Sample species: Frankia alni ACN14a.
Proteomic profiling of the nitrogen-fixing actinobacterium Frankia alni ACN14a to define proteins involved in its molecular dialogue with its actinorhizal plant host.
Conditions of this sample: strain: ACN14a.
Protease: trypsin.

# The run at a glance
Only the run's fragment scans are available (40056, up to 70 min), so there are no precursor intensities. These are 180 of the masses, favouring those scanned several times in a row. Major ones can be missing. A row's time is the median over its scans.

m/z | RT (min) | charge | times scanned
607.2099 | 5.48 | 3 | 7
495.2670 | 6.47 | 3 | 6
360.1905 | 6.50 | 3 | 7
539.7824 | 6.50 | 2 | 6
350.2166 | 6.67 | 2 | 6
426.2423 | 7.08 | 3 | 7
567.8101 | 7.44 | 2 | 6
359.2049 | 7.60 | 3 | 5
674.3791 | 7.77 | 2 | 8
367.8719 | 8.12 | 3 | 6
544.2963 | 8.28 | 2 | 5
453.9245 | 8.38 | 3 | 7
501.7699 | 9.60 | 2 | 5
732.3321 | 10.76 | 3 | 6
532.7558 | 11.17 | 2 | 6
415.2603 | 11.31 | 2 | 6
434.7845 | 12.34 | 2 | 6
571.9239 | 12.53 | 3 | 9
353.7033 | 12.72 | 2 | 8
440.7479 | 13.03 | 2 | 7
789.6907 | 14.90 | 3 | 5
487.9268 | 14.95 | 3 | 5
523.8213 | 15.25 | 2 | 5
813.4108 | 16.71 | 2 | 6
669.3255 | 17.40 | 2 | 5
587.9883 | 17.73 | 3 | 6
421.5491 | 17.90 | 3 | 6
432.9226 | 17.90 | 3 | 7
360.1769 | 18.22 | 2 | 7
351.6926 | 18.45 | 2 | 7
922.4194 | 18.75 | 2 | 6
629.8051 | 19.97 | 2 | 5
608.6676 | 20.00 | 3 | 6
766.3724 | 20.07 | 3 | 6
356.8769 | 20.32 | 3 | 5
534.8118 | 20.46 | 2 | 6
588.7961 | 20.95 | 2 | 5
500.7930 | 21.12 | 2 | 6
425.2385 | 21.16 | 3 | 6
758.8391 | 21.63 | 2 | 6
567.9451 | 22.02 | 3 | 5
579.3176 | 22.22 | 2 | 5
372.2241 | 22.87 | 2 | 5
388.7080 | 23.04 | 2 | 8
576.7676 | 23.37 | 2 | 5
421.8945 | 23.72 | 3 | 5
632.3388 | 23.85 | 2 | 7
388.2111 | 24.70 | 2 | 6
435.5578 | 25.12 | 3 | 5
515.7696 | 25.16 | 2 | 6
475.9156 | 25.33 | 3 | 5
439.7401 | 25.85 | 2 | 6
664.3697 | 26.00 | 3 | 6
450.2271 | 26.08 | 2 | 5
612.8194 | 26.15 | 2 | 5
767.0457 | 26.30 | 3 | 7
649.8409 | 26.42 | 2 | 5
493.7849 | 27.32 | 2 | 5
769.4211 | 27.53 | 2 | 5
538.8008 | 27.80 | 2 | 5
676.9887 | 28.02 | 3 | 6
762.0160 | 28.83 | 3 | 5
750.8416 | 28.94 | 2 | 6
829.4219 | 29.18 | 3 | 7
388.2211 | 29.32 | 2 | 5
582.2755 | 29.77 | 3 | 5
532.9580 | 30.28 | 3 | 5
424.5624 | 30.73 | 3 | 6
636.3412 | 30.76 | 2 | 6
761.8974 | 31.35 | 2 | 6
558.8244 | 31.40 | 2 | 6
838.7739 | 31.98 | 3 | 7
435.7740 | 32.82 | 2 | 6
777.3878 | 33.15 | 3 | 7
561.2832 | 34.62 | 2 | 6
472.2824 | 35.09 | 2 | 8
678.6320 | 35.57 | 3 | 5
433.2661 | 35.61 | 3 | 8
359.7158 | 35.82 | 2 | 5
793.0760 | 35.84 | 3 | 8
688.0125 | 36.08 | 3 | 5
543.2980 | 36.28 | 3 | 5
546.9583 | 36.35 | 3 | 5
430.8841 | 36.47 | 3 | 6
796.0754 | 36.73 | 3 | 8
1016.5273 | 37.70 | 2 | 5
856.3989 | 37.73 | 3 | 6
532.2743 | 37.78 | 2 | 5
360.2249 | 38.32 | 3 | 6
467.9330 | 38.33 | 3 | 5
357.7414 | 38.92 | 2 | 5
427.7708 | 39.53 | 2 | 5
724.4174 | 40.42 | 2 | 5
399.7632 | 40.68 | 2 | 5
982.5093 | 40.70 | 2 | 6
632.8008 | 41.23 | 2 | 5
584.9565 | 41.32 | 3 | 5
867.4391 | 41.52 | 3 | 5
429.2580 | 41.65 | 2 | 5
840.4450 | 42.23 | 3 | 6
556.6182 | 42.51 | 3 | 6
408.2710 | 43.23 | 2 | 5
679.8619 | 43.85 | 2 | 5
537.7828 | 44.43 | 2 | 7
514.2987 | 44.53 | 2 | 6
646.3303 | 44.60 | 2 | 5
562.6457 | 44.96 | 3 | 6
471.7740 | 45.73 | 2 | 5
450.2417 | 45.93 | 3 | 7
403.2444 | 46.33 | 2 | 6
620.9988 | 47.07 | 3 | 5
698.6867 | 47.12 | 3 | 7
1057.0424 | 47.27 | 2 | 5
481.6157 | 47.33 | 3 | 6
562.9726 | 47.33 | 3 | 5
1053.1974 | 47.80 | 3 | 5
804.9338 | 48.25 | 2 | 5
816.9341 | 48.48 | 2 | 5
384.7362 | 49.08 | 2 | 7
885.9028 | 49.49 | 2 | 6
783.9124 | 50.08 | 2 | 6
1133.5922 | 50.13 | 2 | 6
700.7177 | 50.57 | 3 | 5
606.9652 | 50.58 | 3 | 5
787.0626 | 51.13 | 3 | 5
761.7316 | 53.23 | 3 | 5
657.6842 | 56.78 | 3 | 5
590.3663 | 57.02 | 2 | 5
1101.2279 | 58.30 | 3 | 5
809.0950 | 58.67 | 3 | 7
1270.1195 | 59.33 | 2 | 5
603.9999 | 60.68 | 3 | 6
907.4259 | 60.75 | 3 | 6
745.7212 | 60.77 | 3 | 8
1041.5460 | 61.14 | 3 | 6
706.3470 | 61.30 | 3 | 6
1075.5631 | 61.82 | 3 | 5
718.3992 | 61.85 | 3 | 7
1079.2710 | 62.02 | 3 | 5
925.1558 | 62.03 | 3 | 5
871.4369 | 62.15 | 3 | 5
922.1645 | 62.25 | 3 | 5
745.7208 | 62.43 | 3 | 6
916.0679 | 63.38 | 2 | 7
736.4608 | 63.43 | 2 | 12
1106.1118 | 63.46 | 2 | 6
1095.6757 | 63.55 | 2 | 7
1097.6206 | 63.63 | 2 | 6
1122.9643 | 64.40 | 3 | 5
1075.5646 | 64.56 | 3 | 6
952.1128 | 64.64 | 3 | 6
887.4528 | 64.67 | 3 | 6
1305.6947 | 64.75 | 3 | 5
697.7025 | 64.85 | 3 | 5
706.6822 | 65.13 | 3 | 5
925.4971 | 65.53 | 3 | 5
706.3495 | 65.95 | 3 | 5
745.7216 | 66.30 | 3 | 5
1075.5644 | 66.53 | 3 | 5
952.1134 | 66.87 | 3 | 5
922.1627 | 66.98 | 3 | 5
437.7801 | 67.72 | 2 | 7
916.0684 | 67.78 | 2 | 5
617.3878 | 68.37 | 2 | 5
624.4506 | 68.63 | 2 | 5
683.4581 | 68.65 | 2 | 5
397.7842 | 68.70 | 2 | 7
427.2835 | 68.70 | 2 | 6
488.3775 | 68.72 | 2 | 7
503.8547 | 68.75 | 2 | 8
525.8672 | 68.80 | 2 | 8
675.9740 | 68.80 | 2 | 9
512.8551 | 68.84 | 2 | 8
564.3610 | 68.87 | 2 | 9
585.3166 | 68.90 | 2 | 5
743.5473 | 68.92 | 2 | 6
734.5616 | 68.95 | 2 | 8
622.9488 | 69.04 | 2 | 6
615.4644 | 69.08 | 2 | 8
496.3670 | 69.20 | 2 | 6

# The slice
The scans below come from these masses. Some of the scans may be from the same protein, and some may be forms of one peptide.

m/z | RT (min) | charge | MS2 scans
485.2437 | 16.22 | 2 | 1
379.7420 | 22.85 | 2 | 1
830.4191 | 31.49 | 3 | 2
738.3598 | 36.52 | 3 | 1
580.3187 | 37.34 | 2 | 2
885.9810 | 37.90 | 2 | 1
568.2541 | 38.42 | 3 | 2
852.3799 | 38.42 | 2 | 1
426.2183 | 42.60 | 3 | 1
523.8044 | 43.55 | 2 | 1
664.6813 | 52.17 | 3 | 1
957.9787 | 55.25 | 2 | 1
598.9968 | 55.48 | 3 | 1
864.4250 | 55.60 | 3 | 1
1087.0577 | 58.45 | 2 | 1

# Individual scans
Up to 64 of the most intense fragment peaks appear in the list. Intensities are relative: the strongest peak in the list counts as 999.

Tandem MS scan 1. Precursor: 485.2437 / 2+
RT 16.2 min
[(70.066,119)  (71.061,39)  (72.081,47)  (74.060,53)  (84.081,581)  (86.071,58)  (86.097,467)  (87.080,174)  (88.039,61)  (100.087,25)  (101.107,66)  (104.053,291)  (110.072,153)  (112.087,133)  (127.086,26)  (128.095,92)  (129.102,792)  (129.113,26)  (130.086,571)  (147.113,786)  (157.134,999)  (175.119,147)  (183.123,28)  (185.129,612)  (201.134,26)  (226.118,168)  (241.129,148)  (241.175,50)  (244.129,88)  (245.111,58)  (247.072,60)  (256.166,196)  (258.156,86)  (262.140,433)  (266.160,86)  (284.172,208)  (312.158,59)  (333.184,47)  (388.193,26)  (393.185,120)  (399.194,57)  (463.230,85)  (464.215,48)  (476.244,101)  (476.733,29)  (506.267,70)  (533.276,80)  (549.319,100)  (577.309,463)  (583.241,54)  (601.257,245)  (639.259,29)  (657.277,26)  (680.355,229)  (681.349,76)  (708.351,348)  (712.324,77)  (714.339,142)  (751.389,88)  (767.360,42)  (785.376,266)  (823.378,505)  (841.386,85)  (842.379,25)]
Proposed sequence: TRFTAMDK (firm)
Source protein: Lipoprotein (FRAAL1402, Q0RQW2)
Labelled peaks: 74.060 a1 | 84.081 imm. K-17 | 88.039 imm. D | 101.107 imm. K | 104.053 imm. M | 112.087 imm. R-17 | 129.102 y1-18 | 129.113 imm. R | 130.086 y1-17 | 147.113 y1 | 241.129 b2-17 | 244.129 y2-18 | 245.111 y2-17 | 258.156 b2 | 262.140 y2 | 393.185 y3 | 464.215 y4 | 476.244 precursor-18^2 | 476.733 precursor-17^2 | 549.319 a5 | 577.309 b5 | 680.355 a6 | 708.351 b6 | 823.378 b7

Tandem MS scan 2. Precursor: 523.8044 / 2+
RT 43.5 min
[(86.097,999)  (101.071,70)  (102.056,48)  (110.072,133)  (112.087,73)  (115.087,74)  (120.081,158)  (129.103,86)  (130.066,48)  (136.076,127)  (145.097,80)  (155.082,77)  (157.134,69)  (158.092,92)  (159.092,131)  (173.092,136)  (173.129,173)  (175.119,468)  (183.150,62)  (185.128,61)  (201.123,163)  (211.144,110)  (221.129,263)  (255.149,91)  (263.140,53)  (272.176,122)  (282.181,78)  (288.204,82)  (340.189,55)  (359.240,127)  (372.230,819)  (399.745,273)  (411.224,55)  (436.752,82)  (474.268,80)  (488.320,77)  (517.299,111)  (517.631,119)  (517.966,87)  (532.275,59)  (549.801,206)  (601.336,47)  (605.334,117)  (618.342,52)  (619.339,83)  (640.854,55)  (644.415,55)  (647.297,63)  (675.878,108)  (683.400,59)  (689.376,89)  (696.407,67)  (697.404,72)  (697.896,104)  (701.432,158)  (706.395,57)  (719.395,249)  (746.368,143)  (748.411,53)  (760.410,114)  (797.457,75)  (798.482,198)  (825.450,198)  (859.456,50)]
Proposed sequence: TFPGGVVLTR (firm)
Source protein: Bacterial bifunctional deaminase-reductase C-terminal domain-containing protein (FRAAL3547, Q0RJX0)
Labelled peaks: 86.097 imm. L/I | 112.087 imm. R-17 | 120.081 imm. F | 155.082 internal-PG | 158.092 y1-17 | 175.119 y1 | 221.129 a2 | 399.745 y8^2 | 488.320 y4 | 644.415 y6 | 701.432 y7 | 798.482 y8

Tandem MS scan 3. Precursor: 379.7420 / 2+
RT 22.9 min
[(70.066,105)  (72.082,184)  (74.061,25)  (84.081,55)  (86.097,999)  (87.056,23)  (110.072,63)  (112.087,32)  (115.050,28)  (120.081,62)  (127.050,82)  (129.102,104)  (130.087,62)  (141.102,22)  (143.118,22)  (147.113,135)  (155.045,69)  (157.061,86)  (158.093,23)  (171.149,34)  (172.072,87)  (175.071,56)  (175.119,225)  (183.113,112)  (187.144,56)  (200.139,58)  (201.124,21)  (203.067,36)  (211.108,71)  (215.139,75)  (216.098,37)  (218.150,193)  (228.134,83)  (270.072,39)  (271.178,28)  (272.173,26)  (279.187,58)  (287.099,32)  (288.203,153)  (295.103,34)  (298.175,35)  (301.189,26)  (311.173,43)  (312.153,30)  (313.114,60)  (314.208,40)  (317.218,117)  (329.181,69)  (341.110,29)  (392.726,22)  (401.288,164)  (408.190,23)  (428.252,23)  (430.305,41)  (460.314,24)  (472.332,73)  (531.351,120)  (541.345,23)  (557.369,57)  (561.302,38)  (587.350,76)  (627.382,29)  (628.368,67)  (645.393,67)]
Proposed sequence: LNTLVAK (firm)
Source protein: Lipoprotein (FRAAL1402, Q0RQW2)
Labelled peaks: 72.082 imm. V | 74.061 imm. T | 84.081 imm. K-17 | 86.097 imm. L/I | 87.056 imm. N | 129.102 y1-18 | 130.087 y1-17 | 147.113 y1 | 187.144 internal-TL-28 | 200.139 a2 | 201.124 y2-17 | 211.108 b2-17 | 215.139 internal-TL | 216.098 internal-NT | 218.150 y2 | 228.134 b2 | 301.189 a3 | 311.173 b3-18 | 312.153 b3-17 | 314.208 internal-TLV | 317.218 y3 | 329.181 b3 | 428.252 internal-NTLV | 430.305 y4 | 531.351 y5 | 627.382 y6-18 | 628.368 y6-17 | 645.393 y6

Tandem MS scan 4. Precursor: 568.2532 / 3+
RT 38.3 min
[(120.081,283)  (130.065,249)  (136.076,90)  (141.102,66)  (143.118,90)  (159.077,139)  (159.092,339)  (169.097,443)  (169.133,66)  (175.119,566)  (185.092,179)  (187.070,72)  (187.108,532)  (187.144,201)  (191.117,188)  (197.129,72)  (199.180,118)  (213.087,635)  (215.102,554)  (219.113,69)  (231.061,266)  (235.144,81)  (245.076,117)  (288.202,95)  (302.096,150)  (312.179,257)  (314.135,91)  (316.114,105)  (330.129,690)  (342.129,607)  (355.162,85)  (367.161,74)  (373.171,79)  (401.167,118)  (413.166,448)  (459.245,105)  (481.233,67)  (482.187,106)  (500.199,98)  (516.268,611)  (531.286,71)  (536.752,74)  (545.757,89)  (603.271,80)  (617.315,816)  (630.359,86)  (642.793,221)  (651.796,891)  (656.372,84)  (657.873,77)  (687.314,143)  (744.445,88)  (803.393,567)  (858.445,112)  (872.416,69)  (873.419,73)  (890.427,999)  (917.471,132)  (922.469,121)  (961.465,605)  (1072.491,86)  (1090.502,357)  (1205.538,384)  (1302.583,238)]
Proposed sequence: VDDAPDEASWTGFHR (firm)
Source protein: Lipoprotein (FRAAL1402, Q0RQW2)
Labelled peaks: 120.081 imm. F | 141.102 internal-AP-28 | 159.077 internal-AS | 159.092 imm. W | 169.097 internal-AP | 175.119 y1 | 185.092 internal-PD-28 | 187.070 internal-DA | 187.108 a2 | 213.087 internal-PD | 215.102 b2 | 231.061 internal-DD | 245.076 internal-DE | 302.096 internal-DDA | 312.179 y2 | 316.114 internal-DEA | 330.129 b3 | 342.129 internal-PDE | 373.171 a4 | 401.167 b4 | 413.166 internal-APDE | 459.245 y3 | 481.233 y8^2 | 500.199 internal-PDEAS | 516.268 y4 | 536.752 y9-18^2 | 545.757 y9^2 | 603.271 y10^2 | 617.315 y5 | 642.793 y11-18^2 | 651.796 y11^2 | 687.314 y12^2 | 803.393 y6 | 872.416 y7-18 | 873.419 y7-18 isotope | 890.427 y7 | 961.465 y8 | 1072.491 y9-18 | 1090.502 y9 | 1205.538 y10 | 1302.583 y11

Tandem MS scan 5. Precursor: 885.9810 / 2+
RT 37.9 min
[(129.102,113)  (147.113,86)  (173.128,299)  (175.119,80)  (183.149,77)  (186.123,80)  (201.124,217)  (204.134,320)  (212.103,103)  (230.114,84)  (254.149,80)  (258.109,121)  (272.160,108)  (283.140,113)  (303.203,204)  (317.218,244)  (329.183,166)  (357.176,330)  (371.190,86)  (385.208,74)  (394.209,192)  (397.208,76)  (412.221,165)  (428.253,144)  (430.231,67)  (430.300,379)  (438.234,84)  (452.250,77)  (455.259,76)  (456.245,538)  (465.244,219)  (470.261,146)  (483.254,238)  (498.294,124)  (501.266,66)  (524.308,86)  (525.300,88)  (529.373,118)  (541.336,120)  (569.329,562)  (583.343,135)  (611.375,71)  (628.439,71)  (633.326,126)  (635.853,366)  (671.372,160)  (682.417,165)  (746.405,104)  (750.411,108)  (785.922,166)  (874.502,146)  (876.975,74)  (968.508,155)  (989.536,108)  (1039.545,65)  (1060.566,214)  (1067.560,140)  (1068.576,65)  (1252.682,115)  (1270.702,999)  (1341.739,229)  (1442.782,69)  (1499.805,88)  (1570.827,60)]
Proposed sequence: SLAGTAPIADKLNTDVGK (firm)
Source protein: Lipoprotein (FRAAL1402, Q0RQW2)
Labelled peaks: 129.102 y1-18 | 147.113 y1 | 173.128 a2 | 186.123 y2-18 | 201.124 b2 | 204.134 y2 | 212.103 internal-AGT-18 | 230.114 internal-AGT | 254.149 b3-18 | 272.160 b3 | 303.203 y3 | 329.183 b4 | 397.208 internal-PIAD | 412.221 b5-18 | 428.253 internal-IADK | 430.231 b5 | 483.254 b6-18 | 501.266 b6 | 525.300 internal-PIADK | 633.326 y6 | 635.853 y12^2 | 671.372 y13^2 | 746.405 y7 | 750.411 y15^2 | 785.922 y16^2 | 874.502 y8 | 876.975 precursor-18^2 | 989.536 y9 | 1060.566 y10 | 1252.682 b13 | 1270.702 y12 | 1341.739 y13 | 1442.782 y14 | 1499.805 y15 | 1570.827 y16

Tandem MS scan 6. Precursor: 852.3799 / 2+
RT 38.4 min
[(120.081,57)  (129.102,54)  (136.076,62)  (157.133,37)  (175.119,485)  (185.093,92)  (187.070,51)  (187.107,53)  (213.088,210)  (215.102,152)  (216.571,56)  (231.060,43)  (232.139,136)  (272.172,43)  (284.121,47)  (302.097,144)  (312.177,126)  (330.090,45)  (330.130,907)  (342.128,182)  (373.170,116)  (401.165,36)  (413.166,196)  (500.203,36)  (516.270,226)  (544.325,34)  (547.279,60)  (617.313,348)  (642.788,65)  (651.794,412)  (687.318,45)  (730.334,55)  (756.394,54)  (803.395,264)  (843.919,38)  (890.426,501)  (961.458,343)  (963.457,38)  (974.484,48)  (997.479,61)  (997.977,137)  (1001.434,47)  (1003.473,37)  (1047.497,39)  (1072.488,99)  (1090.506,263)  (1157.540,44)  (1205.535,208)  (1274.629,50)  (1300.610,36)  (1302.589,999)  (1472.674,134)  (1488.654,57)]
Proposed sequence: VDDAPDEASWTGFHR picked at isotope +1 (firm)
Source protein: Lipoprotein (FRAAL1402, Q0RQW2)
Labelled peaks: 120.081 imm. F | 175.119 y1 | 185.093 internal-PD-28 | 187.070 internal-DA | 187.107 a2 | 213.088 internal-PD | 215.102 b2 | 231.060 internal-DD | 302.097 internal-DDA | 312.177 y2 | 330.130 b3 | 342.128 internal-PDE | 373.170 a4 | 401.165 b4 | 413.166 internal-APDE | 500.203 internal-PDEAS | 516.270 y4 | 617.313 y5 | 642.788 y11-18^2 | 651.794 y11^2 | 687.318 y12^2 | 803.395 y6 | 890.426 y7 | 961.458 y8 | 1072.488 y9-18 | 1090.506 y9 | 1205.535 y10 | 1302.589 y11 | 1488.654 y13

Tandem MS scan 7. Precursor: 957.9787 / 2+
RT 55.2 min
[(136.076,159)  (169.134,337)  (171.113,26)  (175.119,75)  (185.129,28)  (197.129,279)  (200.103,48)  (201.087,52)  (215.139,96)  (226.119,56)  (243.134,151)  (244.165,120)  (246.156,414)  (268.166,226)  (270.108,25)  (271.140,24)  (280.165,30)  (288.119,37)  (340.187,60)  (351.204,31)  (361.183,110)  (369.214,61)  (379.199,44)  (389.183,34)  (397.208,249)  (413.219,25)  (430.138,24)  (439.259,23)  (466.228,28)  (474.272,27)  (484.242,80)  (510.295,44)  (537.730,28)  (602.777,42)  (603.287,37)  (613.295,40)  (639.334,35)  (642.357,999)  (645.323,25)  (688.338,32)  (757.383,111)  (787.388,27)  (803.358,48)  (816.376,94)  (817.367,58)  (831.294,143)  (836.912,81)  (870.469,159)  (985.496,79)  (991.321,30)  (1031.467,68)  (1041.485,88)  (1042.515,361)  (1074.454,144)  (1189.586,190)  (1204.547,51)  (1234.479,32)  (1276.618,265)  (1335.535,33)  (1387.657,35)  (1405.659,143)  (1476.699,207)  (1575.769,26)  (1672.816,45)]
Proposed sequence: IEPVAESFGDLDPAIDAR (firm)
Source protein: Lipoprotein (FRAAL1402, Q0RQW2)
Labelled peaks: 169.134 internal-PV-28 | 171.113 internal-VA | 175.119 y1 | 185.129 internal-AI | 197.129 internal-PV | 201.087 internal-AE | 215.139 a2 | 243.134 b2 | 246.156 y2 | 268.166 internal-PVA | 270.108 internal-AES-18 | 288.119 internal-AES | 340.187 b3 | 361.183 y3 | 397.208 internal-EPVA | 439.259 b4 | 474.272 y4 | 484.242 y9-18^2 | 510.295 b5 | 639.334 b6 | 642.357 y6 | 757.383 y7 | 836.912 y16^2 | 870.469 y8 | 985.496 y9 | 1042.515 y10 | 1189.586 y11 | 1276.618 y12 | 1387.657 y13-18 | 1405.659 y13 | 1476.699 y14 | 1575.769 y15 | 1672.816 y16

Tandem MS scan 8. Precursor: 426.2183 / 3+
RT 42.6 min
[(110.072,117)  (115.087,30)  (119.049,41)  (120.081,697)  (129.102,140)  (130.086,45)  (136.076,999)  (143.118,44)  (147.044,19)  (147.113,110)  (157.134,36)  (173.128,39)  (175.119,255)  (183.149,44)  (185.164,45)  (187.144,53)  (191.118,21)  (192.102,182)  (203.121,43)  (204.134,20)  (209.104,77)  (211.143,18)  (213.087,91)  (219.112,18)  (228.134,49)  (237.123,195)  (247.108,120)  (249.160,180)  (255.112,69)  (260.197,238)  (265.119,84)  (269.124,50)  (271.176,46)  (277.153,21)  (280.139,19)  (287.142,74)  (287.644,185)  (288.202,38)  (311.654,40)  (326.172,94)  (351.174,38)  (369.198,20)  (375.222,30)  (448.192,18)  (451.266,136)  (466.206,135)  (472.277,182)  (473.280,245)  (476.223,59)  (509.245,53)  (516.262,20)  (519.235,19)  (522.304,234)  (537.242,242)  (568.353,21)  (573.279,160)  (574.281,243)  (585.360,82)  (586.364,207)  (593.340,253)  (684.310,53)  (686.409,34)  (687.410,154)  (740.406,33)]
Proposed sequence: HAAADAFAAYLR (firm)
Source protein: VWFA domain-containing protein (FRAAL0704, Q0RST1)
Labelled peaks: 110.072 imm. H | 120.081 imm. F | 136.076 imm. Y | 175.119 y1 | 191.118 internal-AF-28 | 209.104 b2 | 219.112 internal-AF | 249.160 internal-YL-28 | 269.124 b6^2 | 271.176 y2-17 | 277.153 internal-YL | 280.139 b3 | 288.202 y2 | 351.174 b4 | 448.192 b5-18 | 451.266 y3 | 466.206 b5 | 509.245 a6 | 519.235 b6-18 | 522.304 y4 | 537.242 b6 | 593.340 y5 | 684.310 b7 | 740.406 y6

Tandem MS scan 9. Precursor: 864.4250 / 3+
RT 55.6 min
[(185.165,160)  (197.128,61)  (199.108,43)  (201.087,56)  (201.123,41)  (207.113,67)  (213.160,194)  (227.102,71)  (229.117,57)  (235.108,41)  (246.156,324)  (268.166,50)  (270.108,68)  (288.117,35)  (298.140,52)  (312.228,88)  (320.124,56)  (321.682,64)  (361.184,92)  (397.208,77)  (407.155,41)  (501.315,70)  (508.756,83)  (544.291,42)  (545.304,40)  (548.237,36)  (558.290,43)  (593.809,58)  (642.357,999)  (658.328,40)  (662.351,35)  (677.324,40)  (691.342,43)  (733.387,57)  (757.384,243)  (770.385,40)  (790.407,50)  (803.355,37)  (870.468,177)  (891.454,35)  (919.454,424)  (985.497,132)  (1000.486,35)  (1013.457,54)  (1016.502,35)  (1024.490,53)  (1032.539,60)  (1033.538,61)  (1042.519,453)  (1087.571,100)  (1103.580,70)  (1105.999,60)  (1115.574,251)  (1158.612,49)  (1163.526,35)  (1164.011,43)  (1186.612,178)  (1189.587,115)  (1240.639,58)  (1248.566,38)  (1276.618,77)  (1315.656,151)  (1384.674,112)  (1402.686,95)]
Against scan 7, the neutral mass is about 676.31 Da heavier. The peaks in common include scan 7's y3, y6, y7, y8, y9, y10, y11 and y12. Moved by the same mass: that scan's b2 to 919.454 (b7 here), b3 to 1016.502 (b8 here), b4 to 1115.574 (b9 here), b5 to 1186.612 (b10 here), b6 to 1315.656 (b11 here).
Proposed sequence: LDYERIEPVAESFGDLDPAIDAR (firm)
Source protein: Lipoprotein (FRAAL1402, Q0RQW2)
Labelled peaks: 197.128 internal-PV | 199.108 internal-EP-28 | 201.087 internal-AE | 201.123 a2 | 207.113 internal-SF-28 | 227.102 internal-EP | 229.117 b2 | 235.108 internal-SF | 246.156 y2 | 268.166 internal-PVA | 270.108 internal-AES-18 | 288.117 internal-AES | 320.124 internal-FGD | 321.682 y6^2 | 361.184 y3 | 397.208 internal-EPVA | 407.155 internal-SFGD | 508.756 b8^2 | 545.304 y5 | 558.290 b9^2 | 593.809 b10^2 | 642.357 y6 | 658.328 b11^2 | 677.324 b5 | 757.384 y7 | 790.407 b6 | 870.468 y8 | 891.454 a7 | 919.454 b7 | 985.497 y9 | 1016.502 b8 | 1042.519 y10 | 1115.574 b9 | 1158.612 a10 | 1186.612 b10 | 1189.587 y11 | 1276.618 y12 | 1315.656 b11 | 1384.674 b12-18 | 1402.686 b12

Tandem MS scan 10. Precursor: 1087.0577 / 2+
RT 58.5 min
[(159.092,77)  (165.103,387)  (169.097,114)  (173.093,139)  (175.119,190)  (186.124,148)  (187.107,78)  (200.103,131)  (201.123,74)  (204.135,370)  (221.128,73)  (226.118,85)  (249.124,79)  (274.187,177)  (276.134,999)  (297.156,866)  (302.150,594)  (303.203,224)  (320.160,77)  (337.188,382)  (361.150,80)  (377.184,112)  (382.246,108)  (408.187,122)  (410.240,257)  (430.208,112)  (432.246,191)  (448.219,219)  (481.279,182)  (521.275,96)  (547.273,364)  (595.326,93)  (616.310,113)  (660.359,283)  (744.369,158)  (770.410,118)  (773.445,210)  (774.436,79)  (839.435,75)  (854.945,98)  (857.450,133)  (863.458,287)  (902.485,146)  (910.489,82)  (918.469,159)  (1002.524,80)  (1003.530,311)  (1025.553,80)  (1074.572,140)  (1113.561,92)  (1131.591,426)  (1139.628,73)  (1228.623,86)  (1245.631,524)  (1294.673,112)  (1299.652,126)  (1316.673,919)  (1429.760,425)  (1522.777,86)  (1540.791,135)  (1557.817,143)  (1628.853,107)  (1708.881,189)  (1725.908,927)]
Proposed sequence: ATFQPAQIANGATELLDEVGK (firm)
Source protein: Lipoprotein (FRAAL1402, Q0RQW2)
Labelled peaks: 169.097 internal-PA | 173.093 b2 | 186.124 y2-18 | 187.107 y2-17 | 200.103 internal-AQ | 204.135 y2 | 221.128 internal-TF-28 | 226.118 internal-QP | 249.124 internal-TF | 276.134 internal-FQ | 297.156 internal-QPA | 302.150 b3-18 | 303.203 y3 | 320.160 b3 | 377.184 internal-TFQ | 410.240 internal-PAQI | 430.208 b4-18 | 432.246 y4 | 448.219 b4 | 481.279 internal-PAQIA | 547.273 y5 | 595.326 internal-PAQIAN | 616.310 b6 | 660.359 y6 | 744.369 b7 | 770.410 y15-18^2 | 773.445 y7 | 839.435 b8-18 | 854.945 y17-17^2 | 857.450 b8 | 863.458 y17^2 | 902.485 y8 | 910.489 b9-18 | 1003.530 y9 | 1074.572 y10 | 1131.591 y11 | 1245.631 y12 | 1299.652 y13-17 | 1316.673 y13 | 1429.760 y14 | 1540.791 y15-17 | 1557.817 y15 | 1628.853 y16 | 1708.881 y17-17 | 1725.908 y17

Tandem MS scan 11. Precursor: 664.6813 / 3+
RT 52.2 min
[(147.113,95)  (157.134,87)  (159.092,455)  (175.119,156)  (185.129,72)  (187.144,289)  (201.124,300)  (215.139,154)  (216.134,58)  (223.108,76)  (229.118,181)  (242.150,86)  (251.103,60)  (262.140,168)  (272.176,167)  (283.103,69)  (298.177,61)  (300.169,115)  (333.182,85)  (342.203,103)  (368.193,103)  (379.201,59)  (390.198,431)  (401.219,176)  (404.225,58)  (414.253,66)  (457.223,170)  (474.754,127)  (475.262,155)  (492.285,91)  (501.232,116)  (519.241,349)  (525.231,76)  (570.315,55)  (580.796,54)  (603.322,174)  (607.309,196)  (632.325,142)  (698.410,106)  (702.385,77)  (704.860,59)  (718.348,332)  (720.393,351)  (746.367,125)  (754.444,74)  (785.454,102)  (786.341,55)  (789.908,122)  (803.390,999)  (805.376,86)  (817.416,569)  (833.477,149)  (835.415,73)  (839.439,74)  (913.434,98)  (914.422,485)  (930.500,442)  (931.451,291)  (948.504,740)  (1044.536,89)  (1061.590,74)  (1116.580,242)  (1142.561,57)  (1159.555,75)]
Proposed sequence: YSKLDLLDIQGNIEGADK (firm)
Source protein: Lipoprotein (FRAAL1402, Q0RQW2)
Labelled peaks: 147.113 y1 | 201.124 internal-LD-28 | 216.134 internal-SK | 223.108 a2 | 229.118 internal-LD | 242.150 internal-IQ | 251.103 b2 | 262.140 y2 | 342.203 internal-LDL | 379.201 b3 | 390.198 y4 | 457.223 y9-18^2 | 474.754 b8^2 | 492.285 b4 | 501.232 y5-18 | 519.241 y5 | 607.309 b5 | 632.325 y6 | 702.385 b6-18 | 720.393 b6 | 746.367 y7 | 803.390 y8 | 833.477 b7 | 913.434 y9-18 | 914.422 y9-17 | 930.500 b8-18 | 931.451 y9 | 948.504 b8 | 1044.536 y10 | 1061.590 b9 | 1159.555 y11

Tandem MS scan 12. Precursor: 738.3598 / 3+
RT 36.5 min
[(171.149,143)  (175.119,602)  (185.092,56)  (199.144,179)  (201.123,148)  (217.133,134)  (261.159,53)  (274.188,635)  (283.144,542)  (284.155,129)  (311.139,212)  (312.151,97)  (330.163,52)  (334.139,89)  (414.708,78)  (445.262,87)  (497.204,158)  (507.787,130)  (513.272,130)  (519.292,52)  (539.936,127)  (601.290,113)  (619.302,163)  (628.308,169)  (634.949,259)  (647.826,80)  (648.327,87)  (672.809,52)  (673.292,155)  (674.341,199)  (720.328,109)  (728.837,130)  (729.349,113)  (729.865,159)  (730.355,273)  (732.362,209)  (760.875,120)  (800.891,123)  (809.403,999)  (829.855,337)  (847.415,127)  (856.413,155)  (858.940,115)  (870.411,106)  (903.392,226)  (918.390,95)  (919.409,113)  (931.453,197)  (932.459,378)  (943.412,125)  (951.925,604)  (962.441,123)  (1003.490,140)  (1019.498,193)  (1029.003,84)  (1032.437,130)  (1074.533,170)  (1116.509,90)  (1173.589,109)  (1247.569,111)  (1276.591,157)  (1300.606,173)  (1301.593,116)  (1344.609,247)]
Proposed sequence: YFADVPPEGQPPTDRGPDVR (good)
Source protein: Beta-ureidopropionase (Beta-alanine synthase) (N-carbamoyl-beta-alanine amidohydrolase) (FRAAL0165, Q0RU99)
Labelled peaks: 175.119 y1 | 274.188 y2 | 283.144 a2 | 311.139 b2 | 334.139 internal-FAD | 497.204 b4 | 647.826 y12^2 | 648.327 y12^2 isotope | 732.362 precursor-18^3 | 760.875 y14^2 | 800.891 y15-17^2 | 809.403 y15^2 | 858.940 y16^2

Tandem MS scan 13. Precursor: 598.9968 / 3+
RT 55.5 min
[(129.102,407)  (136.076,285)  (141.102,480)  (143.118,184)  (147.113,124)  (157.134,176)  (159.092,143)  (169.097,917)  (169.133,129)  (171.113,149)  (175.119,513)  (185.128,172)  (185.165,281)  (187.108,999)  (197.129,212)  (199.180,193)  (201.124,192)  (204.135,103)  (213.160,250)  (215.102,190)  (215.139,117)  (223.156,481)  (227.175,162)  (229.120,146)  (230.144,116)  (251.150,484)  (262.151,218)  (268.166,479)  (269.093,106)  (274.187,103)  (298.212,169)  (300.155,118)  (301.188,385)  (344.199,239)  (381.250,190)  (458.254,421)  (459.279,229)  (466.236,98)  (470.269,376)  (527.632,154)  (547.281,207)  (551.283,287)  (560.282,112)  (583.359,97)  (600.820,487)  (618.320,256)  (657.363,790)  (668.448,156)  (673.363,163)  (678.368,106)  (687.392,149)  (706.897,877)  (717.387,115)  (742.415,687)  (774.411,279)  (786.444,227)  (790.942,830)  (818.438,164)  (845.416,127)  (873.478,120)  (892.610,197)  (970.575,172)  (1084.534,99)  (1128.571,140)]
Proposed sequence: DVPAVLVADLDLDQRR (firm)
Source protein: Beta-ureidopropionase (Beta-alanine synthase) (N-carbamoyl-beta-alanine amidohydrolase) (FRAAL0165, Q0RU99)
Labelled peaks: 175.119 y1 | 187.108 a2 | 215.102 b2 | 230.144 y3^2 | 268.166 internal-VPA | 300.155 internal-ADL | 344.199 y5^2 | 381.250 internal-PAVL | 458.254 y7^2 | 459.279 y3 | 527.632 y14^3 | 551.283 y9^2 | 600.820 y10^2 | 657.363 y11^2 | 687.392 y5 | 706.897 y12^2 | 742.415 y13^2 | 790.942 y14^2 | 1084.534 y9-17

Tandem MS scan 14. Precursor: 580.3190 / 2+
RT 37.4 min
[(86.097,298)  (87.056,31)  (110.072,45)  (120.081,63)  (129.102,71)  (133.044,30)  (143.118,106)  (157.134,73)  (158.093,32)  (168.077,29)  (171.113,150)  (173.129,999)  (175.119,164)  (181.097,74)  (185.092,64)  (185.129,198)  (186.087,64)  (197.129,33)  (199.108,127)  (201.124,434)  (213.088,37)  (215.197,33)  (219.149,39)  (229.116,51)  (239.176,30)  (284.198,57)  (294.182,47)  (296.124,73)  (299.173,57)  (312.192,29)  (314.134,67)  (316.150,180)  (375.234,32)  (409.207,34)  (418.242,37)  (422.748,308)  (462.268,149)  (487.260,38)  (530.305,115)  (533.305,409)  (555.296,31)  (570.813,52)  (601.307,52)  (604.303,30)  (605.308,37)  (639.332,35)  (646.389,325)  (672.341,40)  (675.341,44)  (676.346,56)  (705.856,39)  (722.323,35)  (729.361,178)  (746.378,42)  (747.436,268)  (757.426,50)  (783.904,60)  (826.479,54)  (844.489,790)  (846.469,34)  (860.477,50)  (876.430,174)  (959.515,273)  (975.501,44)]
Proposed sequence: SLDPTLASTVR (firm)
Source protein: Lipoprotein (FRAAL1402, Q0RQW2)
Labelled peaks: 86.097 imm. L/I | 157.134 internal-LA-28 | 158.093 y1-17 | 171.113 internal-PT-28 | 173.129 a2 | 175.119 y1 | 181.097 internal-PT-18 | 185.092 internal-DP-28 | 185.129 internal-LA | 199.108 internal-PT | 201.124 b2 | 213.088 internal-DP | 229.116 internal-LD | 294.182 internal-PTL-18 | 296.124 internal-DPT-18 | 312.192 internal-PTL | 314.134 internal-DPT | 316.150 b3 | 375.234 y3 | 422.748 y8^2 | 462.268 y4 | 533.305 y5 | 646.389 y6 | 747.436 y7 | 826.479 y8-18 | 844.489 y8 | 959.515 y9

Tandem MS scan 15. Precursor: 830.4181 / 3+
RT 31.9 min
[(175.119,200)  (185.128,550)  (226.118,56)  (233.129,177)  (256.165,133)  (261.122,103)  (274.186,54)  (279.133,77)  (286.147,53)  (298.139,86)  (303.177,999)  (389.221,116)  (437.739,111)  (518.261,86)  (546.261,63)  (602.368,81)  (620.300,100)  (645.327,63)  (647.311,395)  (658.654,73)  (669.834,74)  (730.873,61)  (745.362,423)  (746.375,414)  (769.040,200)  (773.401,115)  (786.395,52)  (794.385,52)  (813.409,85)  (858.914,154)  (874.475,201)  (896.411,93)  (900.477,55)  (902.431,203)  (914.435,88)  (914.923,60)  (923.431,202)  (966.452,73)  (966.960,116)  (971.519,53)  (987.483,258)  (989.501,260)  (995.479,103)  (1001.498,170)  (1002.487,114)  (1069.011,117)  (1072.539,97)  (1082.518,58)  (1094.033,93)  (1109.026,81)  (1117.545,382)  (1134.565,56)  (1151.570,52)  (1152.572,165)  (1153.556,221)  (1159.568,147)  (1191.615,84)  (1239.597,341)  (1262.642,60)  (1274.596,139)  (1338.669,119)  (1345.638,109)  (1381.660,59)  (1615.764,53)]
Proposed sequence: ALAPYKEGTGYVSYDKVTQDQR (firm)
Source protein: Lipoprotein (FRAAL1402, Q0RQW2)
Labelled peaks: 175.119 y1 | 185.128 b2 | 233.129 internal-PY-28 | 256.165 b3 | 261.122 internal-PY | 286.147 y2-17 | 303.177 y2 | 389.221 internal-PYK | 437.739 y7^2 | 518.261 internal-PYKE | 546.261 y4 | 620.300 y10^2 | 647.311 y5 | 669.834 y11^2 | 745.362 y19^3 | 746.375 y6 | 769.040 y20^3 | 813.409 b8-17 | 858.914 y15^2 | 874.475 y7 | 914.435 y16-18^2 | 914.923 y16-17^2 | 923.431 y16^2 | 987.483 y17^2 | 989.501 y8 | 1069.011 y18^2 | 1094.033 b20^2 | 1109.026 y19-17^2 | 1117.545 y19^2 | 1151.570 b11 | 1152.572 y9 | 1239.597 y10 | 1338.669 y11 | 1615.764 b15

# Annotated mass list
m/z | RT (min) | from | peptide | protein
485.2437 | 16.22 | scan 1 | TRFTAMDK | Lipoprotein (Q0RQW2)
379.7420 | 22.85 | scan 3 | LNTLVAK | Lipoprotein (Q0RQW2)
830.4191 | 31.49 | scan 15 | ALAPYKEGTGYVSYDKVTQDQR | Lipoprotein (Q0RQW2)
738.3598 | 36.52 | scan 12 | YFADVPPEGQPPTDRGPDVR | Beta-ureidopropionase (Beta-alanine synthase) (N-carbamoyl-beta-alanine amidohydrolase) (Q0RU99)
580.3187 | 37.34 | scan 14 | SLDPTLASTVR | Lipoprotein (Q0RQW2)
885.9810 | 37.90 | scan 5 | SLAGTAPIADKLNTDVGK | Lipoprotein (Q0RQW2)
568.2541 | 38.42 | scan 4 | VDDAPDEASWTGFHR | Lipoprotein (Q0RQW2)
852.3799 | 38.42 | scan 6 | VDDAPDEASWTGFHR picked at isotope +1 | Lipoprotein (Q0RQW2)
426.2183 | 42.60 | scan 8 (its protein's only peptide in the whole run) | HAAADAFAAYLR | VWFA domain-containing protein (Q0RST1) (rests on one peptide)
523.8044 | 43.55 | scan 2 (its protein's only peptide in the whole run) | TFPGGVVLTR | Bacterial bifunctional deaminase-reductase C-terminal domain-containing protein (Q0RJX0) (rests on one peptide)
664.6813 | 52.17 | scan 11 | YSKLDLLDIQGNIEGADK | Lipoprotein (Q0RQW2)
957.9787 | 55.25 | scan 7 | IEPVAESFGDLDPAIDAR | Lipoprotein (Q0RQW2)
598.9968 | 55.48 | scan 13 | DVPAVLVADLDLDQRR | Beta-ureidopropionase (Beta-alanine synthase) (N-carbamoyl-beta-alanine amidohydrolase) (Q0RU99)
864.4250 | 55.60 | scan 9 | LDYERIEPVAESFGDLDPAIDAR | Lipoprotein (Q0RQW2)
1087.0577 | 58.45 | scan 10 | ATFQPAQIANGATELLDEVGK | Lipoprotein (Q0RQW2)

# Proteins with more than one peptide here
- Scans 1, 3, 4, 5, 6, 7, 9, 10, 11, 14 and 15: 10 peptides of Lipoprotein (FRAAL1402, Q0RQW2). These scans cover residues 126-163, 173-218, 228-245 and 256-296 of its 319 residues.
- Scans 12 and 13: 2 peptides of Beta-ureidopropionase (Beta-alanine synthase) (N-carbamoyl-beta-alanine amidohydrolase) (FRAAL0165, Q0RU99). These scans cover residues 69-88 and 299-314 of its 345 residues.